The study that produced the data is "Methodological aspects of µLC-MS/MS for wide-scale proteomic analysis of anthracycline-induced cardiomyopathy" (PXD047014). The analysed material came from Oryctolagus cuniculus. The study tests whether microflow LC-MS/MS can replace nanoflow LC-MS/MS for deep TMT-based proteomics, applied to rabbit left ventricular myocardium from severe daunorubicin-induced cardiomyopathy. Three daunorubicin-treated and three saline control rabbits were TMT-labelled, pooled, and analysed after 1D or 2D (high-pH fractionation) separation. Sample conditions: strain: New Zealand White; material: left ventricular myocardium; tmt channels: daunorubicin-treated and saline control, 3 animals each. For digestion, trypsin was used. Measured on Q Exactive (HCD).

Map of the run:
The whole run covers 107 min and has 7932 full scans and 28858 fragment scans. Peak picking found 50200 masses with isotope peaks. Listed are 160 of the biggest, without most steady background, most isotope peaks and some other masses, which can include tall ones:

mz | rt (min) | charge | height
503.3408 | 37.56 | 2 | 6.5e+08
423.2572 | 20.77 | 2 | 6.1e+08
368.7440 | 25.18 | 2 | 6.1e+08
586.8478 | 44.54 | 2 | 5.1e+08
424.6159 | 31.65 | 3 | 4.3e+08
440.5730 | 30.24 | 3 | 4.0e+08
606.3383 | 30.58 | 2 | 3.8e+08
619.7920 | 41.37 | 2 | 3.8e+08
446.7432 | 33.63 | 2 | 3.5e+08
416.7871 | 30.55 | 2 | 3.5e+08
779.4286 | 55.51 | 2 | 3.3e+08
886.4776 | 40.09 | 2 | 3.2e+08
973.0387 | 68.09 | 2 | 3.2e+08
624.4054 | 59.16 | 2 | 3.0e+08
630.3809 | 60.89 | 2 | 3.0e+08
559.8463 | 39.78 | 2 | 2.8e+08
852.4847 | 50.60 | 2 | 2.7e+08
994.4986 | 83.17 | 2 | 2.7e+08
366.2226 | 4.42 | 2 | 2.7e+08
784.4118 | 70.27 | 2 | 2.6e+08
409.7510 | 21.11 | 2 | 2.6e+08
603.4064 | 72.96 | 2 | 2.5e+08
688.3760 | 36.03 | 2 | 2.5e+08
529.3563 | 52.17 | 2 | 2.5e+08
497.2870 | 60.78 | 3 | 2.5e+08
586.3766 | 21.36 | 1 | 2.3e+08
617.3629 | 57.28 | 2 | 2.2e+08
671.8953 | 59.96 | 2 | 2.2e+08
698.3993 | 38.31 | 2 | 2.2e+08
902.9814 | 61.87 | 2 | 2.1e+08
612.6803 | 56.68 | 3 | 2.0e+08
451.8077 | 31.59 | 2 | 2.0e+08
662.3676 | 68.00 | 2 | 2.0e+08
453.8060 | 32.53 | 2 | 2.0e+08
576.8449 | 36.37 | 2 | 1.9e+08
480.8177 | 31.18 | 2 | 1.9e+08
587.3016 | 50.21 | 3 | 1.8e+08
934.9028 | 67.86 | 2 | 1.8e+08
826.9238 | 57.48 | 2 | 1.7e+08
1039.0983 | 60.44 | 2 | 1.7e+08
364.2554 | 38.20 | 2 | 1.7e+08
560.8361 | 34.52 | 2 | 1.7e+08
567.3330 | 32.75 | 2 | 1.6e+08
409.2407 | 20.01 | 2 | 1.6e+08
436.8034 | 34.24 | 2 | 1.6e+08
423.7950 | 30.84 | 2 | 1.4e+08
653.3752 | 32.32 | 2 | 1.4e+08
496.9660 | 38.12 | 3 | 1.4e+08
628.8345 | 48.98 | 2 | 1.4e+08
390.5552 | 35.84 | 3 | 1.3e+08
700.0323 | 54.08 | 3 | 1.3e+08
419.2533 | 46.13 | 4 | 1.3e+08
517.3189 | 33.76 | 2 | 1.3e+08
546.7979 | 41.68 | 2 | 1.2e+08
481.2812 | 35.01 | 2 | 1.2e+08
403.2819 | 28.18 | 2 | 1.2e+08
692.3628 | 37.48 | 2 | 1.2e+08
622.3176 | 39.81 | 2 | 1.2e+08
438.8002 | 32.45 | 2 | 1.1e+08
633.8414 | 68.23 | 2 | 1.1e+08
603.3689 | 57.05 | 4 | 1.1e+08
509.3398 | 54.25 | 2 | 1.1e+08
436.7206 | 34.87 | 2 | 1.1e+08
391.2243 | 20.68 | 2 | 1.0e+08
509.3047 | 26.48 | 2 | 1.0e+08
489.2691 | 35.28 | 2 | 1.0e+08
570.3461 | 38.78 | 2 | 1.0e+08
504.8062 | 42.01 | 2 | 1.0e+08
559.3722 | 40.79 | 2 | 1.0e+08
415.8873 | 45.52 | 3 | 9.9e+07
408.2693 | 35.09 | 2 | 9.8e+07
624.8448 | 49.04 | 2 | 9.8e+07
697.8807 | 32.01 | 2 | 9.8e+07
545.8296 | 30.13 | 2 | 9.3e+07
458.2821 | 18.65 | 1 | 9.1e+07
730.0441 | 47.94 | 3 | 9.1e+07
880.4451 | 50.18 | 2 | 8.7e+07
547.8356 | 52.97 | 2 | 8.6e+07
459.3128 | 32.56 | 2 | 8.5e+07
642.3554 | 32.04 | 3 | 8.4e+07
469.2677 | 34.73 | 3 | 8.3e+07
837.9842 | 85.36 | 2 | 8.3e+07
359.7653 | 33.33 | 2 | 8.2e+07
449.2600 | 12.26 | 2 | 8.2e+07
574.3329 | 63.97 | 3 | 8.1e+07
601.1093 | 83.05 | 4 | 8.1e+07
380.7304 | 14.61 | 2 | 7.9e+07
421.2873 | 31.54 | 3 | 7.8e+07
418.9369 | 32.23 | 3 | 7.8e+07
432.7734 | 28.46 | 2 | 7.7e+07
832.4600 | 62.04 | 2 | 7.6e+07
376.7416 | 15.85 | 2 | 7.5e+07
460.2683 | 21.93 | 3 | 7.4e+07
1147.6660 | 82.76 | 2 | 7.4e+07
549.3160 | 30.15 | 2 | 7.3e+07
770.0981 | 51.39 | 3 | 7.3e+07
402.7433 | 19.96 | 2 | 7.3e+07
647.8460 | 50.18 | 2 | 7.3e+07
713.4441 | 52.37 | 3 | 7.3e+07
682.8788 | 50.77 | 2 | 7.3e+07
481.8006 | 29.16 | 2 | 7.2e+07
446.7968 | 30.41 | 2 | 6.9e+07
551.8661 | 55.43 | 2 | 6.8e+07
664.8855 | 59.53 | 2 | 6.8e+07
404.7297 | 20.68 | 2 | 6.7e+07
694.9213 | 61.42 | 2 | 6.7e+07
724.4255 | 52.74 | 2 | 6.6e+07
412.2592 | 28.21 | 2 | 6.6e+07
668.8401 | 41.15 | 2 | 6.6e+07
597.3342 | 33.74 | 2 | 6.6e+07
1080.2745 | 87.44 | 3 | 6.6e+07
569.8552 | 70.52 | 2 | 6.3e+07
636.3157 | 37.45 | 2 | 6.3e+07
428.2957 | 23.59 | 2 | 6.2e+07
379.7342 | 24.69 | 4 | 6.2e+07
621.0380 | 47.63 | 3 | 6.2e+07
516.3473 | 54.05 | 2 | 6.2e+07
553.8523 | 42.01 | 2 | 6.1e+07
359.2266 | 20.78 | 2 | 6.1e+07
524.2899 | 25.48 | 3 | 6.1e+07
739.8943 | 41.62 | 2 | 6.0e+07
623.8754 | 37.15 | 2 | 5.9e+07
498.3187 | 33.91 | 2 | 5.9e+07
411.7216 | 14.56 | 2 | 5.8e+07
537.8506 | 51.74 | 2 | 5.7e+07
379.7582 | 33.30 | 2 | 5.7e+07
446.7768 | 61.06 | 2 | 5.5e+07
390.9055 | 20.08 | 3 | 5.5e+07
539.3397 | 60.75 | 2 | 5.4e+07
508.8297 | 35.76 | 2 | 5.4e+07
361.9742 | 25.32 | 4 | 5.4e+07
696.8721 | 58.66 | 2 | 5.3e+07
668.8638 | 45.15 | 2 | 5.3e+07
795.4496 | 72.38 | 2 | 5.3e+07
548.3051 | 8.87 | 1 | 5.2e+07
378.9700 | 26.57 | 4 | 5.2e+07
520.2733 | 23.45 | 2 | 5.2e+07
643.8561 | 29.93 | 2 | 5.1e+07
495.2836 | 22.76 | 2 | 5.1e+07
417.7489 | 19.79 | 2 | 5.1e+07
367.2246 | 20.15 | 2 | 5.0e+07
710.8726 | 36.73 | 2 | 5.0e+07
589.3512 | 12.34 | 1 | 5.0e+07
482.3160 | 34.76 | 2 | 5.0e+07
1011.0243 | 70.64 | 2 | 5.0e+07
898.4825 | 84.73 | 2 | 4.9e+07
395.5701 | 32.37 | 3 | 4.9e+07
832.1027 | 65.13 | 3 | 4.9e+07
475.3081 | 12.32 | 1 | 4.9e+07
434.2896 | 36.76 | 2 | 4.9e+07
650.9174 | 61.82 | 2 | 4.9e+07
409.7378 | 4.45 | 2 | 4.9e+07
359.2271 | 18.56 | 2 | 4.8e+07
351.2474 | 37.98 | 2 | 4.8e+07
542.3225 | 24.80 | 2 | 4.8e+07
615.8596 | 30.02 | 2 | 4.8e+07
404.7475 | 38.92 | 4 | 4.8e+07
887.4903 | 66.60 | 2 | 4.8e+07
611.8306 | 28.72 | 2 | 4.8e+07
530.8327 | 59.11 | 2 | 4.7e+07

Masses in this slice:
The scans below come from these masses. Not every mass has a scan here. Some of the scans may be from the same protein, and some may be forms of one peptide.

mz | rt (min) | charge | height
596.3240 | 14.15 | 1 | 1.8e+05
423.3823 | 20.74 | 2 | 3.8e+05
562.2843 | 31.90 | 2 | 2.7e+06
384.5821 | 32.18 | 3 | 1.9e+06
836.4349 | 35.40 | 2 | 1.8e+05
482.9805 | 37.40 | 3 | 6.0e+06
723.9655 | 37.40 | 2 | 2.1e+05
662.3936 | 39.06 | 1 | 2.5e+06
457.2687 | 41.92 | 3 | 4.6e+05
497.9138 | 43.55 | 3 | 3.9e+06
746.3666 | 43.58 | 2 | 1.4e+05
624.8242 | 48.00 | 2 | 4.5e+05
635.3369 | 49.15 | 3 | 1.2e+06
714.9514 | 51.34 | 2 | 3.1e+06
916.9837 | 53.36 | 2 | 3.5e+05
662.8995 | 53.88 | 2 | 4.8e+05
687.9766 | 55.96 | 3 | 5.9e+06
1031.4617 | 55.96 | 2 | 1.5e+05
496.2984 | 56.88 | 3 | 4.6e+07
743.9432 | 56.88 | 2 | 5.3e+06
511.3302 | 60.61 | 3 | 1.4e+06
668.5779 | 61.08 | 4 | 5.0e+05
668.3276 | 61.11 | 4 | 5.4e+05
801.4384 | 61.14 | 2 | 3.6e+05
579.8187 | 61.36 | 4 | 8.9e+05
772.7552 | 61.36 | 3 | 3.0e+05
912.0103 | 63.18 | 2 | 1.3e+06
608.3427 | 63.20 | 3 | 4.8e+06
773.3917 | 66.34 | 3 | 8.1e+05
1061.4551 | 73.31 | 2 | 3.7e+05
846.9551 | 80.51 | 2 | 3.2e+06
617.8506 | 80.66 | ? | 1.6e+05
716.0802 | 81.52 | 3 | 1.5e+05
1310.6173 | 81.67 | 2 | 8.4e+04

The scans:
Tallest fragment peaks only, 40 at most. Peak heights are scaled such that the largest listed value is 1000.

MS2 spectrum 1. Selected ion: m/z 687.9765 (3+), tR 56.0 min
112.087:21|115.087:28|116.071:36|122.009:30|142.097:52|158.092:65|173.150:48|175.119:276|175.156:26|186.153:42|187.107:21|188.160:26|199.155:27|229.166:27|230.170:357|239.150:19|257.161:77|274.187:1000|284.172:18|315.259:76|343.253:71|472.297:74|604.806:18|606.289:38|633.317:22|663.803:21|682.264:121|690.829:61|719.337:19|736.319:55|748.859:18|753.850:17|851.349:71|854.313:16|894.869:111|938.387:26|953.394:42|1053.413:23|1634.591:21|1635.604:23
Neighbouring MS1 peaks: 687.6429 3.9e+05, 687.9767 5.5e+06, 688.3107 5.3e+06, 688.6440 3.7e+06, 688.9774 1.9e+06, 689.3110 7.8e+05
Putative IDs:
#1 (+229.16)-IEC(+45.99)DDK(+229.16)GDGSC(+45.99)DVR (0.99)
Peaks accounted for:
274.187: y2
230.170: intact tag
175.119: y1
682.264: y6
894.869: b12^2+
257.161: y2-NH3
315.259: a1
472.297: b2
343.253: b1
851.349: b5
158.092: y1-NH3
690.829: b8^2+
736.319: b4
606.289: y9^2+
633.317: b7^2+
663.803: y10^2+
112.087: imm. R-NH3
719.337: b9^2+
604.806: b6^2+
753.850: b10-H2O^2+
854.313: y8

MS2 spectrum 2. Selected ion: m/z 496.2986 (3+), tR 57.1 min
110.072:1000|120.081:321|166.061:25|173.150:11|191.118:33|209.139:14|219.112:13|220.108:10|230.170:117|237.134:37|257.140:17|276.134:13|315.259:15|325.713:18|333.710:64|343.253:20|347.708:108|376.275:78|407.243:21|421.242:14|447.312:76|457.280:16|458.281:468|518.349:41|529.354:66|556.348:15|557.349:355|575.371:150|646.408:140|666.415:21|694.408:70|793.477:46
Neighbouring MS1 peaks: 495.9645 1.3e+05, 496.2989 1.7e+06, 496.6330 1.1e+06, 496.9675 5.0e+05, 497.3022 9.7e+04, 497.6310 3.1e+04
Putative IDs:
#1 (+229.16)-LDVHFAGAAK(+229.16) (0.99)
Peaks accounted for:
110.072: imm. H
458.281: b2
557.349: b3
120.081: imm. F
575.371: y4
646.408: y5
230.170: intact tag
347.708: b4^2+
376.275: y1
447.312: y2
694.408: b4
529.354: a3
793.477: y6
518.349: y3
237.134: int(VH)
191.118: int(FA-CO)
666.415: a4
343.253: b1
315.259: a1
209.139: int(VH-CO)
421.242: b5^2+
276.134: int(FAG)
219.112: int(FA)

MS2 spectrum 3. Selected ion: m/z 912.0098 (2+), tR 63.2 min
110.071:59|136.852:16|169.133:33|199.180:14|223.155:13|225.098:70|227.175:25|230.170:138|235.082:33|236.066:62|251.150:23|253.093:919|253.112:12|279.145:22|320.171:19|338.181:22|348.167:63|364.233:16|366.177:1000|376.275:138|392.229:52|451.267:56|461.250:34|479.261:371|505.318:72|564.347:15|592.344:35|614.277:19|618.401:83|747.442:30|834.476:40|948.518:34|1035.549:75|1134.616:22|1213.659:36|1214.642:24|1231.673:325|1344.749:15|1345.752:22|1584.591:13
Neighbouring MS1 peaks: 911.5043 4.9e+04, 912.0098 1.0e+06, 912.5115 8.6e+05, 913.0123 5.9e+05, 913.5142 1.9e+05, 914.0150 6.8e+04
Putative IDs:
#1 DHLLIPVSNSELEK(+229.16) (0.99)
Peaks accounted for:
366.177: b3
253.093: b2
479.261: b4
1231.673: y9
376.275: y1
230.170: intact tag
618.401: y3
1035.549: y7
505.318: y2
225.098: a2
348.167: b3-H2O
110.071: imm. H
451.267: a4
834.476: y5
1213.659: y9-H2O
592.344: b5
948.518: y6
461.250: b4-H2O
235.082: b2-H2O
747.442: y4
227.175: int(LL)
1214.642: y9-NH3
251.150: int(HL)
338.181: a3
1345.752: y10 iso1
1134.616: y8
614.277: int(PVSNSE)
364.233: int(HLL)
564.347: a5
1344.749: y10
199.180: int(LL-CO)
223.155: int(HL-CO)

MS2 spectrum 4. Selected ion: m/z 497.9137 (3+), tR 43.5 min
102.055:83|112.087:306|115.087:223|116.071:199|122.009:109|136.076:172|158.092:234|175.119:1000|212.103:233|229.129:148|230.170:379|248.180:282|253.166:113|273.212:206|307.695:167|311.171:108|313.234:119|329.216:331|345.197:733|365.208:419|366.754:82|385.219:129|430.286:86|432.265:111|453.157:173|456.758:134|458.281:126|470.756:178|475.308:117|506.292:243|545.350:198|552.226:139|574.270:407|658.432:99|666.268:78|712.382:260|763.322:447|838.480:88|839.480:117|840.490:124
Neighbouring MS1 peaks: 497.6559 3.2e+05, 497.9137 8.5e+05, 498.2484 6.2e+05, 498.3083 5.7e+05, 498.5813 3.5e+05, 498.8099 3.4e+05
Putative IDs:
#1 (+229.16)-DIRDPNVC(+45.99)ER (0.99)
Peaks accounted for:
175.119: y1
345.197: b1
763.322: y6
365.208: b4^2+
574.270: y9^2+
230.170: intact tag
112.087: imm. R-NH3
712.382: b4-NH3
158.092: y1-NH3
212.103: int(PN)
470.756: b6^2+
453.157: y3
307.695: b3^2+
552.226: y4
385.219: int(IRD)
458.281: b2
311.171: int(PNV)
430.286: a2
102.055: imm. E
666.268: y5

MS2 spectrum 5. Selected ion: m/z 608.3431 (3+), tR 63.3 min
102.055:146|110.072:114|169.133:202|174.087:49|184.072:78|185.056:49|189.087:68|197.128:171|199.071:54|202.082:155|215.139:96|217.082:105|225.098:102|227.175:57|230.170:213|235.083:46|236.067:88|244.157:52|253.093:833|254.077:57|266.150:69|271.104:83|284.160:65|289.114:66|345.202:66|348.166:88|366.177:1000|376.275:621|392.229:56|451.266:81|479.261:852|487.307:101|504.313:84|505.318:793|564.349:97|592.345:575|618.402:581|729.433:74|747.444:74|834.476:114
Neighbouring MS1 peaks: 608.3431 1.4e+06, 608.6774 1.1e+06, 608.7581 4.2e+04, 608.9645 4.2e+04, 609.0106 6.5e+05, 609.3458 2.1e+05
Same neutral mass as scan 3, in a different charge state and at about the same time. Shared peaks include that scan's b3, b4, b5, y1, y2, y3, y4 and y5.
Putative IDs:
#1 DHLLIPVSNSELEK(+229.16) (0.99)
Peaks accounted for:
366.177: b3
479.261: b4
253.093: b2
505.318: y2
376.275: y1
618.402: y3
592.345: b5
230.170: intact tag
169.133: int(PV-CO)
197.128: int(PV)
202.082: int(SN)
102.055: imm. E
834.476: y5
110.072: imm. H
217.082: int(SE)
225.098: a2
487.307: y2-H2O
564.349: a5
348.166: b3-H2O
271.104: int(SNS-H2O)
451.266: a4
184.072: int(SN-H2O)
729.433: y4-H2O
747.444: y4
266.150: int(PVS-H2O)
189.087: int(SE-CO)
289.114: int(SNS)
345.202: b6^2+
284.160: int(PVS)
227.175: int(LL)
199.071: int(SE-H2O)
244.157: y2-H2O^2+
174.087: int(SN-CO)
235.083: b2-H2O

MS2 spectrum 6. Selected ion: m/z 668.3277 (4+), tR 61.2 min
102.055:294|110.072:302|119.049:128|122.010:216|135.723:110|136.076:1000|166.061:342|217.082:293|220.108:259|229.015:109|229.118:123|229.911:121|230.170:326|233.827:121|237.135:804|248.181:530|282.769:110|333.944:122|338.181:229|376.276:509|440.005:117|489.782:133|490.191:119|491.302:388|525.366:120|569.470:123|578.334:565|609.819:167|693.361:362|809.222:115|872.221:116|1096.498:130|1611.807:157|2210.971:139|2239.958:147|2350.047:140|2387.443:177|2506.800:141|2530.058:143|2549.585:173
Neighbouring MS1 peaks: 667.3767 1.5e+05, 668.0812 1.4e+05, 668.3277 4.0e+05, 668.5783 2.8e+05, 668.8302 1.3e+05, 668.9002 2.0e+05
Putative IDs:
#1 (+229.16)-VHTPSGAVEEC(+45.99)YVSELDSDK(+229.16) selected as M+1 (0.90)
Peaks accounted for:
136.076: imm. Y
578.334: y3
376.276: y1
491.302: y2
693.361: y4
230.170: intact tag
110.072: imm. H
102.055: imm. E
338.181: y4-H2O^2+
609.819: b10-H2O^2+
489.782: b8^2+

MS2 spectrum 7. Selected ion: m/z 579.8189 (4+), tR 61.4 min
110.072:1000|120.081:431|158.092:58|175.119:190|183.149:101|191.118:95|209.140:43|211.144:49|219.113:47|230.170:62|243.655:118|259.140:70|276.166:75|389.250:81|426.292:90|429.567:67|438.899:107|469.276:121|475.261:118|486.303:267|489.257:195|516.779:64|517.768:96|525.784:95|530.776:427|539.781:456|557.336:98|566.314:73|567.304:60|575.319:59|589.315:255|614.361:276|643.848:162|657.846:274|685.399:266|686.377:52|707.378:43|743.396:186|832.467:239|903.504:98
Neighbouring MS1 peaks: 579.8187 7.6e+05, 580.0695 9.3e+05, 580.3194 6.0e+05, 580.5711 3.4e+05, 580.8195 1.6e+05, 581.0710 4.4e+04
Putative IDs:
#1 (+229.16)-PVMEGPHTVHVAFAGAPITR (0.99)
Peaks accounted for:
110.072: imm. H
539.781: b8^2+
120.081: imm. F
530.776: b8-H2O^2+
614.361: y6
657.846: b10^2+
486.303: y4
685.399: y7
589.315: b9^2+
832.467: y8
489.257: b7^2+
175.119: y1
743.396: b5
469.276: y4-NH3
243.655: y4^2+
438.899: b10^3+
183.149: int(PI-CO)
557.336: b3
903.504: y9
191.118: int(AF-CO)
426.292: b2
389.250: y3
276.166: y2
259.140: y2-NH3
230.170: intact tag
575.319: prec-H2O^4+
158.092: y1-NH3
686.377: b4
211.144: int(PI)
219.113: int(AF)
707.378: b11^2+

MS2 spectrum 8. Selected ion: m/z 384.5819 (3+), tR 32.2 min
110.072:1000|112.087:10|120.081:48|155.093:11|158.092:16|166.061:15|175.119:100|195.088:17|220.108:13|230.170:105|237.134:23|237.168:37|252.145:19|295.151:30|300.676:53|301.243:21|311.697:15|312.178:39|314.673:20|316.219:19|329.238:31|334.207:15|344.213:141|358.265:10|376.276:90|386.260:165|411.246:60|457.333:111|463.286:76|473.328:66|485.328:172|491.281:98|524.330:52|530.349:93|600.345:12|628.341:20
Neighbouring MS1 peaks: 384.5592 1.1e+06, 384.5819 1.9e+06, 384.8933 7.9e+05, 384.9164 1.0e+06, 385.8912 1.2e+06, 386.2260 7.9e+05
Putative IDs:
#1 (+229.16)-VGVHGPK(+229.16) (0.99)
Peaks accounted for:
110.072: imm. H
485.328: b3
386.260: b2
457.333: a3
230.170: intact tag
530.349: y3
376.276: y1
473.328: y2
237.168: y2^2+
329.238: b1
237.134: int(VH)
301.243: a1
195.088: int(HG)
311.697: b4^2+
334.207: y4^2+
358.265: a2

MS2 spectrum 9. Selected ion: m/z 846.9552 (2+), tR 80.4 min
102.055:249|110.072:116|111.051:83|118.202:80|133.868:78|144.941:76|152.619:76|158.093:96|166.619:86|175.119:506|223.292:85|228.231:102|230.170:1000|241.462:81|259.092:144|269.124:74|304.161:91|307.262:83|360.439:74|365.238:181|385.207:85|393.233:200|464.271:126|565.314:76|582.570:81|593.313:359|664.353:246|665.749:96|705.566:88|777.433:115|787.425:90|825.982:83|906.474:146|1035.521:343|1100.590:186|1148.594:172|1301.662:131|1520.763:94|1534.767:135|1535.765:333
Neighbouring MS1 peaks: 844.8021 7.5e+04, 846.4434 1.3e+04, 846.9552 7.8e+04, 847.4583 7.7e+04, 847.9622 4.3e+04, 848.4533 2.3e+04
Putative IDs:
#1 (+229.16)-YAEALEEIIQER (0.99)
Peaks accounted for:
230.170: intact tag
175.119: y1
593.313: b3
1035.521: b7
102.055: imm. E
664.353: b4
393.233: b1
1100.590: y9
365.238: a1
1148.594: b8
906.474: b6
259.092: int(EE)
464.271: b2
777.433: b5
158.093: y1-NH3
304.161: y2
787.425: y6
385.207: y6-H2O^2+
565.314: a3

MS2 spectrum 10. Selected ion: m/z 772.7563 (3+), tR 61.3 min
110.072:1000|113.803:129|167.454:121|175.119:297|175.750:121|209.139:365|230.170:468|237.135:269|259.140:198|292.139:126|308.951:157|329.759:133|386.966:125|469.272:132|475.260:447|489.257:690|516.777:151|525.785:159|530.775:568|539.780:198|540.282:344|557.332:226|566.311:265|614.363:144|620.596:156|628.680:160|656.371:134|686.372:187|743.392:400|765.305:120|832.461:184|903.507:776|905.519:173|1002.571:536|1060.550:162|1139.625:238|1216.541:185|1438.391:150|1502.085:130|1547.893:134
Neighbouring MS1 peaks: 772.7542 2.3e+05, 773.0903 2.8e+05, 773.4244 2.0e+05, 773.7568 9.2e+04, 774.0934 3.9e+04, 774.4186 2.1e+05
The same neutral mass as scan 7, at another charge and at about the same time. The peaks in common include scan 7's b4, b5, b7^2+, b8^2+, y1, y6, y8 and y9.
Putative IDs:
#1 (+229.16)-PVMEGPHTVHVAFAGAPITR (0.99)
Peaks accounted for:
110.072: imm. H
903.507: y9
489.257: b7^2+
530.775: b8-H2O^2+
1002.571: y10
230.170: intact tag
743.392: b5
209.139: int(VH-CO)
175.119: y1
237.135: int(VH)
1139.625: y11
557.332: b3
539.780: b8^2+
259.140: y2-NH3
686.372: b4
832.461: y8
1060.550: b8-H2O
614.363: y6
469.272: y4-NH3
292.139: int(GPH)

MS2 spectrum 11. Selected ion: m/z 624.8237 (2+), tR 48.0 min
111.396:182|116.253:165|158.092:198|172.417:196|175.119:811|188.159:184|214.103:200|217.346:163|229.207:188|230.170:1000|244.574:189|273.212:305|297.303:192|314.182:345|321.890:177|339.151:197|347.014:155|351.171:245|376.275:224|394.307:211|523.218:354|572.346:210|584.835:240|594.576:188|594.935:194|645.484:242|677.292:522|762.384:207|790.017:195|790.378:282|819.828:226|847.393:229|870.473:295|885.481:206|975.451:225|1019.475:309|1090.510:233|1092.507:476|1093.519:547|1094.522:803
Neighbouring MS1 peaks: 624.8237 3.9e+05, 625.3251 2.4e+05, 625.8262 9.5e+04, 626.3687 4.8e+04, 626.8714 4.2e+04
Putative IDs:
#1 (+229.16)-C(+45.99)SGPGLGAGVR (0.99)
Peaks accounted for:
230.170: intact tag
175.119: y1
677.292: b5
523.218: b3
314.182: y3-NH3
870.473: y10
790.378: b6
351.171: a1
847.393: b7
975.451: b9
572.346: y6
762.384: a6
158.092: y1-NH3

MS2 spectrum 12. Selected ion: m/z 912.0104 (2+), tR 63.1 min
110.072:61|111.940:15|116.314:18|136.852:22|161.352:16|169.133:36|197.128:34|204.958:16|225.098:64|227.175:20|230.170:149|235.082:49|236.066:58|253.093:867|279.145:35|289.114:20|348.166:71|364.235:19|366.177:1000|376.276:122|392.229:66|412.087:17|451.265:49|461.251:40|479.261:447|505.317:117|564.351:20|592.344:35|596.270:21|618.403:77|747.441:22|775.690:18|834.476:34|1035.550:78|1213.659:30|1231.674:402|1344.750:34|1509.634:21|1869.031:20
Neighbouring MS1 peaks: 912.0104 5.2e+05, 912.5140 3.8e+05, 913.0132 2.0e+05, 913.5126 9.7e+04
Same precursor as scan 3 and at about the same time. Shared peaks include scan 3's y1, y2, y3, y4, y5, y7, y9 and y10.
Putative IDs:
#1 DHLLIPVSNSELEK(+229.16) (0.99)
Peaks accounted for:
366.177: b3
253.093: b2
479.261: b4
1231.674: y9
230.170: intact tag
376.276: y1
505.317: y2
1035.550: y7
618.403: y3
348.166: b3-H2O
225.098: a2
110.072: imm. H
235.082: b2-H2O
451.265: a4
461.251: b4-H2O
169.133: int(PV-CO)
592.344: b5
197.128: int(PV)
1344.750: y10
834.476: y5
1213.659: y9-H2O
747.441: y4
564.351: a5
227.175: int(LL)
289.114: int(SNS)
364.235: int(HLL)

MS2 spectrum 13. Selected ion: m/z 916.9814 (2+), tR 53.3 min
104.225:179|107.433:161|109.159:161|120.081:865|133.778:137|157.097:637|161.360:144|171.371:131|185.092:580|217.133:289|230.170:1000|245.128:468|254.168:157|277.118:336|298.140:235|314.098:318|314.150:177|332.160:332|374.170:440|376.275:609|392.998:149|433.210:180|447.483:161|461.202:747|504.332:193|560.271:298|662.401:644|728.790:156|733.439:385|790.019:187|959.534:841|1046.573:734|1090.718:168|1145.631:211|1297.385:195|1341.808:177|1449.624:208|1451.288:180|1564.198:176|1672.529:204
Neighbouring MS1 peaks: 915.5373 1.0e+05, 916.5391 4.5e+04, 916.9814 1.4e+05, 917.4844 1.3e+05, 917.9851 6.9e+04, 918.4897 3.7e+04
Putative IDs:
#1 SPFEVQVSPEAGTQK(+229.16) (0.99)
Peaks accounted for:
230.170: intact tag
120.081: imm. F
959.534: y7
461.202: b4
1046.573: y8
662.401: y4
157.097: a2
376.275: y1
185.092: b2
245.128: int(PF)
374.170: int(PFE)
733.439: y5
277.118: int(FE)
332.160: b3
560.271: b5
217.133: int(PF-CO)
298.140: int(PEA)
1145.631: y9
504.332: y2
433.210: a4
314.150: b3-H2O

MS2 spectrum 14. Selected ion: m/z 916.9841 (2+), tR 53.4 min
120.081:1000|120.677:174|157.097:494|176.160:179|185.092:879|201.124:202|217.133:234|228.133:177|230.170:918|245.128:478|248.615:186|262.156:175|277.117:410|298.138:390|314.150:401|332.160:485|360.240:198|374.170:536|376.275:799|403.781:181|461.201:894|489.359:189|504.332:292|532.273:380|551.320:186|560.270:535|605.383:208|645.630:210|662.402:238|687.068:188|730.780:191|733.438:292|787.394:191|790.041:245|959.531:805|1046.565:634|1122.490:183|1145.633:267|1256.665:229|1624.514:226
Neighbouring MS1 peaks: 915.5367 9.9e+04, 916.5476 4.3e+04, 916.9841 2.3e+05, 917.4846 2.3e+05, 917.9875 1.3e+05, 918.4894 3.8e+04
The same precursor as scan 13 and at about the same time. Recurring here: that scan's b5, y1, y2, y4, y5, y7, y8 and y9.
Putative IDs:
#1 SPFEVQVSPEAGTQK(+229.16) (0.99)
Peaks accounted for:
120.081: imm. F
230.170: intact tag
461.201: b4
185.092: b2
959.531: y7
376.275: y1
1046.565: y8
374.170: int(PFE)
560.270: b5
157.097: a2
332.160: b3
245.128: int(PF)
277.117: int(FE)
314.150: b3-H2O
298.138: int(PEA)
532.273: a5
504.332: y2
733.438: y5
1145.633: y9
662.402: y4
217.133: int(PF-CO)
1256.665: y10-NH3
605.383: y3
787.394: b7
228.133: int(VQ)

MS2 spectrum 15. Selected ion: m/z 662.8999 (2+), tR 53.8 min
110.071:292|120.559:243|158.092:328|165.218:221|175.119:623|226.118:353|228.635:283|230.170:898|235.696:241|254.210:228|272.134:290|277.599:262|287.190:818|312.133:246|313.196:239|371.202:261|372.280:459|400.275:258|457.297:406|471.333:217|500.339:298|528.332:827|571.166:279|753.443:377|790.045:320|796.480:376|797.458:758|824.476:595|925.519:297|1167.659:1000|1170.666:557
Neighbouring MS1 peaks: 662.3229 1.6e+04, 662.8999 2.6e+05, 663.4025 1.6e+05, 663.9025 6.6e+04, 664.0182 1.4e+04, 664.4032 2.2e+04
Putative IDs:
#1 (+229.16)-GLGAPAGALVGGR (0.99)
Peaks accounted for:
230.170: intact tag
528.332: b4
287.190: b1
797.458: y9
175.119: y1
824.476: b8
372.280: a2
457.297: b3
753.443: b7
796.480: a8
226.118: int(GAP)
158.092: y1-NH3
500.339: a4
925.519: y11
272.134: y3-NH3
371.202: y4-NH3
400.275: b2

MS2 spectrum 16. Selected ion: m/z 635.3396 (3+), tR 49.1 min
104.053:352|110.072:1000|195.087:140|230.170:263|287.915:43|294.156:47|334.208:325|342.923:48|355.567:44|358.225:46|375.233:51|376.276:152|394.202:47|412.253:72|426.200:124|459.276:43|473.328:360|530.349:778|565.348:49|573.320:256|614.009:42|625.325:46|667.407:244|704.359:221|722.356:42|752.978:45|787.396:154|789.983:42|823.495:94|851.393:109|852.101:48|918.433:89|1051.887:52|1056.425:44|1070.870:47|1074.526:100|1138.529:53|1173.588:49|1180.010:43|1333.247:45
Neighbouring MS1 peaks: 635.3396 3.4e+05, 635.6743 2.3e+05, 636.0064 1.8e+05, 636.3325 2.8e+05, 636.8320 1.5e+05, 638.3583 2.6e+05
Relative to scan 8, this peptide measures about 752.27 Da heavier. The peaks in common include scan 8's y1, y2, y3 and y4^2+. Moved by the same mass: scan 8's b2 to 1138.529 (b9 here).
Putative IDs:
#1 (+229.16)-AGTNMM(+15.99)MVGVHGPK(+229.16) (0.98)
Peaks accounted for:
110.072: imm. H
530.349: y3
473.328: y2
104.053: imm. M
334.208: y4^2+
230.170: intact tag
573.320: b4
667.407: y4
704.359: b5
787.396: b6-CH4SO
376.276: y1
195.087: int(HG)
851.393: b6
1074.526: b9-CH4SO
823.495: y6
918.433: b7-CH4SO
412.253: y6^2+
1138.529: b9
1173.588: b10-CH4SO
294.156: int(GVH)
358.225: b2
459.276: b3

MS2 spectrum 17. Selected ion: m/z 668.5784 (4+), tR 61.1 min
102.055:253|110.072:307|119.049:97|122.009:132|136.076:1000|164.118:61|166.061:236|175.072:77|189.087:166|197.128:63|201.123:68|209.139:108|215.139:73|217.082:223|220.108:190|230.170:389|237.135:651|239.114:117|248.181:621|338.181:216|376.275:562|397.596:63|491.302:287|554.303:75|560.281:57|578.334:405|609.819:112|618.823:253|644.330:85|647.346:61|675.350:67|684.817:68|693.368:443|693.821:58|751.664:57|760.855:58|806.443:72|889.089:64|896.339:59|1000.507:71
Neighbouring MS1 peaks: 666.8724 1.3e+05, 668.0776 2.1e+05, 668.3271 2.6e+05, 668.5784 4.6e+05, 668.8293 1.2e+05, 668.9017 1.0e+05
Putative IDs:
#1 (+229.16)-VHTPSGAVEEC(+45.99)YVSELDSDK(+229.16) selected as M+2 (0.90)
Peaks accounted for:
136.076: imm. Y
376.275: y1
693.368: y4
578.334: y3
230.170: intact tag
110.072: imm. H
491.302: y2
618.823: b10^2+
102.055: imm. E
217.082: int(SE)
338.181: y4-H2O^2+
189.087: int(SE-CO)
239.114: int(HT)
609.819: b10-H2O^2+
554.303: b9^2+
806.443: y5
675.350: y4-H2O

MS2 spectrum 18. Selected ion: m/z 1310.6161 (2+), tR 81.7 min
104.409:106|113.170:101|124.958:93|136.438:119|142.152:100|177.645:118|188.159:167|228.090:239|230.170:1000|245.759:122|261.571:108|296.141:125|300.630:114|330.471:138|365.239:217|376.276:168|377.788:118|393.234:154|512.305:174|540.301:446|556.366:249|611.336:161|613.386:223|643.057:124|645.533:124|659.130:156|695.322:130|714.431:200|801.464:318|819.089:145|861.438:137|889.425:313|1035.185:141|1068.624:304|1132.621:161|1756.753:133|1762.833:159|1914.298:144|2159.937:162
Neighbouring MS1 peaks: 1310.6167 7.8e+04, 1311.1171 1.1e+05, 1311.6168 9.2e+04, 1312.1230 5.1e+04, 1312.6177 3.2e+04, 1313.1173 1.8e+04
Putative IDs:
#1 (+229.16)-YFAYDC(+45.99)ESSFPGISTGPM(+15.99)K(+229.16) (0.90)
Peaks accounted for:
230.170: intact tag
540.301: b2
801.464: y6-CH4SO
889.425: b5
1068.624: y9-CH4SO
556.366: y3-CH4SO
613.386: y4-CH4SO
365.239: a1
714.431: y5-CH4SO
512.305: a2
376.276: y1
1132.621: y9
611.336: b3
393.234: b1
861.438: a5

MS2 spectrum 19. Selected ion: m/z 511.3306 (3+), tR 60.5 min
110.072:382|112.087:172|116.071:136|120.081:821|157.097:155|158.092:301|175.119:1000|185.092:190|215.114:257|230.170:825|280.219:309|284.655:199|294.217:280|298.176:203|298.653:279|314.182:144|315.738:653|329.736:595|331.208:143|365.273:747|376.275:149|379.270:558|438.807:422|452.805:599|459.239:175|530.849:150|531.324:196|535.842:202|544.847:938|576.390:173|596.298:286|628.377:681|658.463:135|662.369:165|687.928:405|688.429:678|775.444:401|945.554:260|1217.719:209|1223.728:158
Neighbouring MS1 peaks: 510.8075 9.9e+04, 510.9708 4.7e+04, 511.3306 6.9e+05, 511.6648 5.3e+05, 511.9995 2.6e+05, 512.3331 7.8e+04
Putative IDs:
#1 (+229.16)-K(+229.16)AFVSPIRR (0.30)
Peaks accounted for:
175.119: y1
544.847: b6^2+
230.170: intact tag
120.081: imm. F
452.805: b4^2+
329.736: b2^2+
158.092: y1-NH3
294.217: b1^2+
945.554: y8
298.176: int(SPI)
535.842: b6-H2O^2+
112.087: imm. R-NH3
658.463: b2

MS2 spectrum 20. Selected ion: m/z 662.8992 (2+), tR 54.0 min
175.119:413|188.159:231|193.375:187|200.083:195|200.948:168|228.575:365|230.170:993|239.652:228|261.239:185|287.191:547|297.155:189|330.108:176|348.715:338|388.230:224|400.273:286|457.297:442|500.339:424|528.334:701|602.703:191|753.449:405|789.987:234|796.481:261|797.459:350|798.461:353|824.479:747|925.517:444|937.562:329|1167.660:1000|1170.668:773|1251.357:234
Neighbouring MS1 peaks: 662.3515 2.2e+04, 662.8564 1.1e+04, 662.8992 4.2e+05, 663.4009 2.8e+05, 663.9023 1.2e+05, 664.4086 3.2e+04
Same precursor as scan 15 and at about the same time. Shared peaks include scan 15's b2, b3, b4, b7, b8, y1, y9 and y11.
Putative IDs:
#1 (+229.16)-GLGAPAGALVGGR (0.99)
Peaks accounted for:
230.170: intact tag
824.479: b8
528.334: b4
287.191: b1
925.517: y11
457.297: b3
500.339: a4
175.119: y1
753.449: b7
798.461: y9 iso1
797.459: y9
937.562: b9
400.273: b2
796.481: a8
388.230: y4
297.155: int(GAPA)

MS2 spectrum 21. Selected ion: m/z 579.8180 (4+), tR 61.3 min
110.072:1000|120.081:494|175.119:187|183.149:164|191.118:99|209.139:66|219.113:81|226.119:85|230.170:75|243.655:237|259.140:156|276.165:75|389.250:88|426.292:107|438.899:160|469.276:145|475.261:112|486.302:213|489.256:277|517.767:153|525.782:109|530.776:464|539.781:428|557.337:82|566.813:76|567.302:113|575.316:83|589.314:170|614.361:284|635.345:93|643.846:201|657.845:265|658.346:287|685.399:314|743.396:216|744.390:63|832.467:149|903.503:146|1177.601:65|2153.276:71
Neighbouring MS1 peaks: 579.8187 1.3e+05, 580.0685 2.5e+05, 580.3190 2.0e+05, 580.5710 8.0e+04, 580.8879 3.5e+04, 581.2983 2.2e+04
The same precursor as scan 7 and at about the same time. The peaks in common include scan 7's y2, y3, y4, y4^2+, y6, y7, y8 and y9.
Putative IDs:
#1 (+229.16)-PVMEGPHTVHVAFAGAPITR (0.99)
Peaks accounted for:
110.072: imm. H
120.081: imm. F
530.776: b8-H2O^2+
539.781: b8^2+
685.399: y7
658.346: b10^2+ iso1
614.361: y6
489.256: b7^2+
657.845: b10^2+
243.655: y4^2+
743.396: b5
486.302: y4
175.119: y1
589.314: b9^2+
438.899: b10^3+
259.140: y2-NH3
832.467: y8
903.503: y9
469.276: y4-NH3
426.292: b2
191.118: int(AF-CO)
389.250: y3
226.119: int(GAP)
575.316: prec-H2O^4+
557.337: b3
219.113: int(AF)
276.165: y2
230.170: intact tag

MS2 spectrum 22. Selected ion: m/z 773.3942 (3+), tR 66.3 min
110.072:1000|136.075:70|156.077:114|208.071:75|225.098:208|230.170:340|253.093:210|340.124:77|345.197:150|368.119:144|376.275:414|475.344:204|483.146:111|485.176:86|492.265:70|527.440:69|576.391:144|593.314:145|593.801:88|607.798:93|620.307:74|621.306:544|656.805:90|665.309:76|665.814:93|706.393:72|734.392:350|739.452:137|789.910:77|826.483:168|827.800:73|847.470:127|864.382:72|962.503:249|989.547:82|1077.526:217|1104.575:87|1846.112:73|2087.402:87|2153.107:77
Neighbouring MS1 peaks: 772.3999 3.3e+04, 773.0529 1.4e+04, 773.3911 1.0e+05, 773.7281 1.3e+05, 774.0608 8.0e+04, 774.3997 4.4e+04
Putative IDs:
#1 (+229.16)-DFEIIDN(+0.98)HDYSYTVK(+229.16) (0.99)
Peaks accounted for:
110.072: imm. H
621.306: b3
376.275: y1
734.392: b4
230.170: intact tag
962.503: b6
1077.526: b7
253.093: int(N(+0.98)H)
225.098: int(N(+0.98)H-CO)
475.344: y2
826.483: y5
345.197: b1
593.314: a3
368.119: int(DN(+0.98)H)
576.391: y3
739.452: y4
847.470: b5
483.146: int(DN(+0.98)HD)
607.798: b8^2+
665.814: b9^2+ iso1
1104.575: y7
989.547: y6
665.309: b9^2+
706.393: a4
492.265: b2
136.075: imm. Y

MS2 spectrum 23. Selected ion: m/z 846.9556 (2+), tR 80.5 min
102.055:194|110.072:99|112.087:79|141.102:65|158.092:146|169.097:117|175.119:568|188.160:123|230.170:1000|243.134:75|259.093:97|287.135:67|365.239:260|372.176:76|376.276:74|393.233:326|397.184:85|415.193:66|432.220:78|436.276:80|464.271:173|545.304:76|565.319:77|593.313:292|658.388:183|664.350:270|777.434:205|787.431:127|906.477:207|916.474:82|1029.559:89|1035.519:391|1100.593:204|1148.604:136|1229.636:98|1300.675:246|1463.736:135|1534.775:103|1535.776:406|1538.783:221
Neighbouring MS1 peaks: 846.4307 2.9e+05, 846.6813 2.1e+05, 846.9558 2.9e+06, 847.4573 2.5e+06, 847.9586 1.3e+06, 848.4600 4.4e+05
Same precursor as scan 9 and at about the same time. Recurring here: that scan's b4, b5, b6, b7, b8, y1, y6 and y9.
Putative IDs:
#1 (+229.16)-YAEALEEIIQER (0.99)
Peaks accounted for:
230.170: intact tag
175.119: y1
1035.519: b7
393.233: b1
593.313: b3
664.350: b4
365.239: a1
1300.675: y11
906.477: b6
777.434: b5
1100.593: y9
102.055: imm. E
658.388: y5
464.271: b2
158.092: y1-NH3
1148.604: b8
787.431: y6
1229.636: y10
259.093: int(EE)
1029.559: y8
916.474: y7
436.276: a2
112.087: imm. R-NH3
432.220: y3
565.319: a3
372.176: int(LEE)
545.304: y4
243.134: int(LE)
287.135: y2-NH3
415.193: y3-NH3

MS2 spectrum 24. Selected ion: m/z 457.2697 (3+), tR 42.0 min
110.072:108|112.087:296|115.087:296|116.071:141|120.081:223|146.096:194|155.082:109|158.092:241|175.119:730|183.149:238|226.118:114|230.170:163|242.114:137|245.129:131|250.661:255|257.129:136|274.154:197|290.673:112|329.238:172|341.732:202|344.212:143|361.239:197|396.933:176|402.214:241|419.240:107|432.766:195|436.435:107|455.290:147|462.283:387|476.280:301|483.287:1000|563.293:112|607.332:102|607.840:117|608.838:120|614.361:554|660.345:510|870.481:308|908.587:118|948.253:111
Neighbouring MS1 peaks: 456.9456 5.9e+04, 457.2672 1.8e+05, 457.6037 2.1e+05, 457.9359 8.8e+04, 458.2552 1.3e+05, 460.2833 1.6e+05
Putative IDs:
#1 (+229.16)-GGRPIPGSPFR (0.99)
Peaks accounted for:
483.287: b3-NH3
175.119: y1
660.345: y6
870.481: y8
476.280: b8^2+
112.087: imm. R-NH3
250.661: b3^2+
158.092: y1-NH3
402.214: y3-NH3
120.081: imm. F
432.766: b7^2+
230.170: intact tag
344.212: b2
242.114: int(PGS)
245.129: y4-NH3^2+
290.673: b4-NH3^2+
563.293: y5
155.082: int(PG)
419.240: y3

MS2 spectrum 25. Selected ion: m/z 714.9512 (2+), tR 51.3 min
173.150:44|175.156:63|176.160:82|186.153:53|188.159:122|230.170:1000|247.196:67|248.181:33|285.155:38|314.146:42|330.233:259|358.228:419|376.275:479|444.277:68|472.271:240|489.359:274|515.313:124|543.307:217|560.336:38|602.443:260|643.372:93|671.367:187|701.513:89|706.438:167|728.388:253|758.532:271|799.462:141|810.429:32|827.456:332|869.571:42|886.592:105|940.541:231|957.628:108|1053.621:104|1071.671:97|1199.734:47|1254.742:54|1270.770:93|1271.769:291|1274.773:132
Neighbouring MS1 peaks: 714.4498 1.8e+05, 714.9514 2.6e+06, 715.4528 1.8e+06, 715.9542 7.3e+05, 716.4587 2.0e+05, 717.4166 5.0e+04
Putative IDs:
#1 (+229.16)-QNAQGVLLK(+229.16) (0.99)
Peaks accounted for:
230.170: intact tag
376.275: y1
358.228: b1
827.456: b6
489.359: y2
758.532: y5
602.443: y3
330.233: a1
728.388: b5
472.271: b2
940.541: b7
543.307: b3
671.367: b4
706.438: prec-NH3^2+
799.462: a6
515.313: a3
957.628: y7
886.592: y6
1053.621: b8
1071.671: y8
643.372: a4
701.513: y4
444.277: a2
314.146: int(NAQ)
869.571: y6-NH3
285.155: int(QGV)
810.429: b6-NH3

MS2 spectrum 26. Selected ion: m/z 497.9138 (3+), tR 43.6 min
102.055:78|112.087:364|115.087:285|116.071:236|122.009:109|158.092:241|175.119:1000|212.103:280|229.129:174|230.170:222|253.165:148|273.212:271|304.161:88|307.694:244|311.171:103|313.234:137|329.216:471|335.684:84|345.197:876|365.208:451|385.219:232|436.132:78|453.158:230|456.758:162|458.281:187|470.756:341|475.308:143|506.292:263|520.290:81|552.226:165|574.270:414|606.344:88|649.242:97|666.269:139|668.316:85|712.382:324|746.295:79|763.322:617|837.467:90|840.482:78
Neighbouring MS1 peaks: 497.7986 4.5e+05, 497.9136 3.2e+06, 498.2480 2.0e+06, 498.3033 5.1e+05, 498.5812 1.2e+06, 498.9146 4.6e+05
The same precursor as scan 4 and at about the same time. Shared peaks include scan 4's b4^2+, b6^2+, y1, y3, y4, y5, y6 and y9^2+.
Putative IDs:
#1 (+229.16)-DIRDPNVC(+45.99)ER (0.99)
Peaks accounted for:
175.119: y1
345.197: b1
763.322: y6
365.208: b4^2+
574.270: y9^2+
112.087: imm. R-NH3
470.756: b6^2+
712.382: b4-NH3
212.103: int(PN)
307.694: b3^2+
158.092: y1-NH3
385.219: int(IRD)
453.158: y3
230.170: intact tag
458.281: b2
552.226: y4
666.269: y5
311.171: int(PNV)
649.242: y5-NH3
304.161: y2
520.290: b7^2+
746.295: y6-NH3
102.055: imm. E
436.132: y3-NH3

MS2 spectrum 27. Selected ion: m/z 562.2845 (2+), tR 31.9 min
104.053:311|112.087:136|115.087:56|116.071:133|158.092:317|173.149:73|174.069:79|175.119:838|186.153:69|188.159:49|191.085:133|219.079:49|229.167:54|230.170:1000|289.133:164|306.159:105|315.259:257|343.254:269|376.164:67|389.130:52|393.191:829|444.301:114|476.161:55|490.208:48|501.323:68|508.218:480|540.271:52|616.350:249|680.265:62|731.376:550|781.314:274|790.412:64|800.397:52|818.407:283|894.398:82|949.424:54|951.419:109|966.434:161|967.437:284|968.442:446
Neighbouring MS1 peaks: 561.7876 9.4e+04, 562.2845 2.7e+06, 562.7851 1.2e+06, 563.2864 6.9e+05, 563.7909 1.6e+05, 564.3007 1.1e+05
Putative IDs:
#1 (+229.16)-ITGDDSMR (0.99)
Peaks accounted for:
230.170: intact tag
175.119: y1
393.191: y3
731.376: b5
508.218: y4
158.092: y1-NH3
104.053: imm. M
818.407: b6
781.314: y7
343.254: b1
315.259: a1
616.350: b4
289.133: y2-NH3
112.087: imm. R-NH3
191.085: int(SM-CO)
444.301: b2
306.159: y2
501.323: b3
376.164: y3-NH3
790.412: a6
680.265: y6
800.397: b6-H2O
389.130: int(TGDD)
219.079: int(SM)
490.208: y4-H2O

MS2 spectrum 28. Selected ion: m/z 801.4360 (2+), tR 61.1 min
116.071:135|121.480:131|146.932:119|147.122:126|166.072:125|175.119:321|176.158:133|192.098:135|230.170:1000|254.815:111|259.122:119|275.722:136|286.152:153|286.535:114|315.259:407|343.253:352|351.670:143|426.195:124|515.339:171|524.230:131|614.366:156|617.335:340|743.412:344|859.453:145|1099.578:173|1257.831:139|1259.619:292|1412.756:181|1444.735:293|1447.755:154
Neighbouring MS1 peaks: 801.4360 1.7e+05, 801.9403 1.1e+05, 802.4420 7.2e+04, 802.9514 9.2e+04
Putative IDs:
#1 (+229.16)-IAEAEIENLSGAR (0.65)
Peaks accounted for:
230.170: intact tag
315.259: a1
343.253: b1
743.412: b5
617.335: y6
175.119: y1
1259.619: y12
1099.578: b8
515.339: a3
614.366: b4
286.152: y3-NH3
859.453: y8

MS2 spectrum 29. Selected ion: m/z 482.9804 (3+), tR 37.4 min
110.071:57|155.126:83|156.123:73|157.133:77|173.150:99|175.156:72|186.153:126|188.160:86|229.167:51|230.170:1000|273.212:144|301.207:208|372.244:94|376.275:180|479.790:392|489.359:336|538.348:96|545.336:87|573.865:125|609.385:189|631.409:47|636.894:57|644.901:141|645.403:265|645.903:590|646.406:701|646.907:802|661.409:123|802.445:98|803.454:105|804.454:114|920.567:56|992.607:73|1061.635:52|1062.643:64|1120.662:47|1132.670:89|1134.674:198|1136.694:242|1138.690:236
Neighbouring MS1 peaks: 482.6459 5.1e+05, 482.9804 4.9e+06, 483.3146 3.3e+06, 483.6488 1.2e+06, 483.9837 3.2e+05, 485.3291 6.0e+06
Putative IDs:
#1 (+229.16)-AAGK(+229.16)GDLK(+229.16) (0.99)
Peaks accounted for:
230.170: intact tag
479.790: b6^2+
489.359: y2
301.207: b1
376.275: y1
273.212: a1
573.865: y7^2+
661.409: y4
538.348: y6^2+
372.244: b2

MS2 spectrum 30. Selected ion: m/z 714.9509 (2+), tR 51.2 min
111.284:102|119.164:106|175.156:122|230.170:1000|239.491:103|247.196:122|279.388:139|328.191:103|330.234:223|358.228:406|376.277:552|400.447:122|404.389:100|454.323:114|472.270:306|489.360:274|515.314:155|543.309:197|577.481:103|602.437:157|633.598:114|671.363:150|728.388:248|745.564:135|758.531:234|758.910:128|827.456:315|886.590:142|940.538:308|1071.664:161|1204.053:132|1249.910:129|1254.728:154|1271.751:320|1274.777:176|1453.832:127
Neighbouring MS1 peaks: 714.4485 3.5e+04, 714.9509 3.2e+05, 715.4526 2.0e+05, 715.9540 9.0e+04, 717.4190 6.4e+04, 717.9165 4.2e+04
Same precursor as scan 25 and at about the same time. Recurring here: that scan's b6, b7, y1, y2, y3, y5, y6 and y8.
Putative IDs:
#1 (+229.16)-QNAQGVLLK(+229.16) (0.99)
Peaks accounted for:
230.170: intact tag
376.277: y1
358.228: b1
827.456: b6
940.538: b7
472.270: b2
489.360: y2
728.388: b5
758.531: y5
330.234: a1
543.309: b3
1071.664: y8
602.437: y3
515.314: a3
671.363: b4
886.590: y6

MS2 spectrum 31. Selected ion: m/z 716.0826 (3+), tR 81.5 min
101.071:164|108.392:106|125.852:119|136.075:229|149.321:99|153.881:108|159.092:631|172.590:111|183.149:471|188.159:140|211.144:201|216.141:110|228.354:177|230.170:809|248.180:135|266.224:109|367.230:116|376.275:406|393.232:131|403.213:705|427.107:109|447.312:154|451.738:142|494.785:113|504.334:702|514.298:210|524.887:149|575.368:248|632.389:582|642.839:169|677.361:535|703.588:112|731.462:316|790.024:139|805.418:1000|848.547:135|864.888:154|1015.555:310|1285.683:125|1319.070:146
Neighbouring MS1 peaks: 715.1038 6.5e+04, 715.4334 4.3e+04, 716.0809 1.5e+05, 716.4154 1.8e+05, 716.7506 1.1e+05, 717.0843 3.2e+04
Putative IDs:
#1 (+229.16)-HFYQPIWTLVGAGAK(+229.16) (0.99)
Peaks accounted for:
805.418: b4
230.170: intact tag
403.213: b4^2+
504.334: y3
159.092: imm. W
632.389: y5
677.361: b3
183.149: int(PI-CO)
376.275: y1
731.462: y6
1015.555: b6
575.368: y4
136.075: imm. Y
514.298: b2
211.144: int(PI)
642.839: b8-H2O^2+
101.071: imm. Q
447.312: y2
451.738: b5^2+
367.230: b1

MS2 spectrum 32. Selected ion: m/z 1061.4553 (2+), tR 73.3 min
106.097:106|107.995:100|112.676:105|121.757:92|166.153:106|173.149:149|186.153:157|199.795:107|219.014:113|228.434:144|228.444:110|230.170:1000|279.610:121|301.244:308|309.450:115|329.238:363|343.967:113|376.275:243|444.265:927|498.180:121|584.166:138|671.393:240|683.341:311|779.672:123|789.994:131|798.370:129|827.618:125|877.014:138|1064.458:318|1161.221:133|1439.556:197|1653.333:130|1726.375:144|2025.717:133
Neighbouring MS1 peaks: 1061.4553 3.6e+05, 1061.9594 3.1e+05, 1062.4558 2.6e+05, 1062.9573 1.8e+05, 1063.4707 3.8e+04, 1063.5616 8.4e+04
Putative IDs:
#1 (+229.16)-VDINC(+45.99)EDMEDGTC(+45.99)K(+229.16) (0.99)
Peaks accounted for:
230.170: intact tag
444.265: b2
329.238: b1
1064.458: b7
683.341: y4
301.244: a1
376.275: y1
671.393: b4
1439.556: b10
798.370: y5

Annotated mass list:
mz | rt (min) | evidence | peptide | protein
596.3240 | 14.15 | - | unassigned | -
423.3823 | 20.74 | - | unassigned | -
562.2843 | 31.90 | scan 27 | (+229.16)-ITGDDSMR | FLNC
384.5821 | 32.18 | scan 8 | (+229.16)-VGVHGPK(+229.16) | FLNC
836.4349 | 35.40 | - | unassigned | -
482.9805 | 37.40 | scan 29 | (+229.16)-AAGK(+229.16)GDLK(+229.16) | FLNC
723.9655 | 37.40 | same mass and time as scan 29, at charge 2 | (+229.16)-AAGK(+229.16)GDLK(+229.16) | FLNC
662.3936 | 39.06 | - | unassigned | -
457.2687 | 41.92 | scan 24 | (+229.16)-GGRPIPGSPFR | FLNC
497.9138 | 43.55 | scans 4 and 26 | (+229.16)-DIRDPNVC(+45.99)ER | LAMB1
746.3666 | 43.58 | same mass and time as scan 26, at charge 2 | (+229.16)-DIRDPNVC(+45.99)ER | LAMB1
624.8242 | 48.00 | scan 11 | (+229.16)-C(+45.99)SGPGLGAGVR | FLNC
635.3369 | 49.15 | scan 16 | (+229.16)-AGTNMM(+15.99)MVGVHGPK(+229.16) | FLNC
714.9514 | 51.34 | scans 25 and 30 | (+229.16)-QNAQGVLLK(+229.16) | LAMB1
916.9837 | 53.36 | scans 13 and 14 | SPFEVQVSPEAGTQK(+229.16) | FLNC
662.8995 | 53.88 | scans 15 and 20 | (+229.16)-GLGAPAGALVGGR | Aromatic amino acid beta-eliminating lyase/threonine aldolase domain-containing protein (G1U159)
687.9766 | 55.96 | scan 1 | (+229.16)-IEC(+45.99)DDK(+229.16)GDGSC(+45.99)DVR | FLNC
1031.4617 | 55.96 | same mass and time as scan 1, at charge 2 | (+229.16)-IEC(+45.99)DDK(+229.16)GDGSC(+45.99)DVR | FLNC
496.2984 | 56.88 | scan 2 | (+229.16)-LDVHFAGAAK(+229.16) | FLNC
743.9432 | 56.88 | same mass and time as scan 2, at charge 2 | (+229.16)-LDVHFAGAAK(+229.16) | FLNC
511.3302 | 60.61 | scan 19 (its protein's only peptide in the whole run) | (+229.16)-K(+229.16)AFVSPIRR (only a guess) | CCM2L, if the peptide is right (rests on one peptide)
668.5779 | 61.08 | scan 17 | (+229.16)-VHTPSGAVEEC(+45.99)YVSELDSDK(+229.16) selected as M+2 | FLNC
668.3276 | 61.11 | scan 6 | (+229.16)-VHTPSGAVEEC(+45.99)YVSELDSDK(+229.16) selected as M+1 | FLNC
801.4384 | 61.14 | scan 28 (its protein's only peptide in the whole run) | (+229.16)-IAEAEIENLSGAR (uncertain) | OTUD6B, if the peptide is right (rests on one peptide)
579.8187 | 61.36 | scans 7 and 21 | (+229.16)-PVMEGPHTVHVAFAGAPITR | FLNC
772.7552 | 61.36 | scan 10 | (+229.16)-PVMEGPHTVHVAFAGAPITR | FLNC
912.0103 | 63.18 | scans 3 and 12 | DHLLIPVSNSELEK(+229.16) | DDAH1
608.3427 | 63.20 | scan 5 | DHLLIPVSNSELEK(+229.16) | DDAH1
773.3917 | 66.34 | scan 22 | (+229.16)-DFEIIDN(+0.98)HDYSYTVK(+229.16) | FLNC
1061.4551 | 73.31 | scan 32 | (+229.16)-VDINC(+45.99)EDMEDGTC(+45.99)K(+229.16) | FLNC
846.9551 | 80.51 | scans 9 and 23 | (+229.16)-YAEALEEIIQER | SQOR
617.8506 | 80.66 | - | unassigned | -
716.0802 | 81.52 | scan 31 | (+229.16)-HFYQPIWTLVGAGAK(+229.16) | SQOR
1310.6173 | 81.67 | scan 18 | (+229.16)-YFAYDC(+45.99)ESSFPGISTGPM(+15.99)K(+229.16) | LAMB1

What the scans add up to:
- Scans 1, 2, 6, 7, 8, 10, 11, 13, 14, 16, 17, 21, 22, 24, 27, 29 and 32: 13 peptides of Filamin C (FLNC, A0A5F9DNN5). These scans cover residues 345-364, 462-476, 519-532, 599-606, 805-814, 820-834, 1327-1337, 1351-1361, 1849-1856, 1987-2000, 2347-2366 and 2566-2579 of its 2628 residues.
- Scans 4, 18, 25, 26 and 30: 3 peptides of Laminin subunit beta 1 (LAMB1, G1T7X6). These scans cover residues 162-180, 385-394 and 1427-1435 of its 1736 residues.
- Scans 9, 23 and 31: 2 peptides of Sulfide:quinone oxidoreductase, mitochondrial (SQOR, A0A5F9C3S9). These scans cover residues 80-94 and 242-253 of its 458 residues.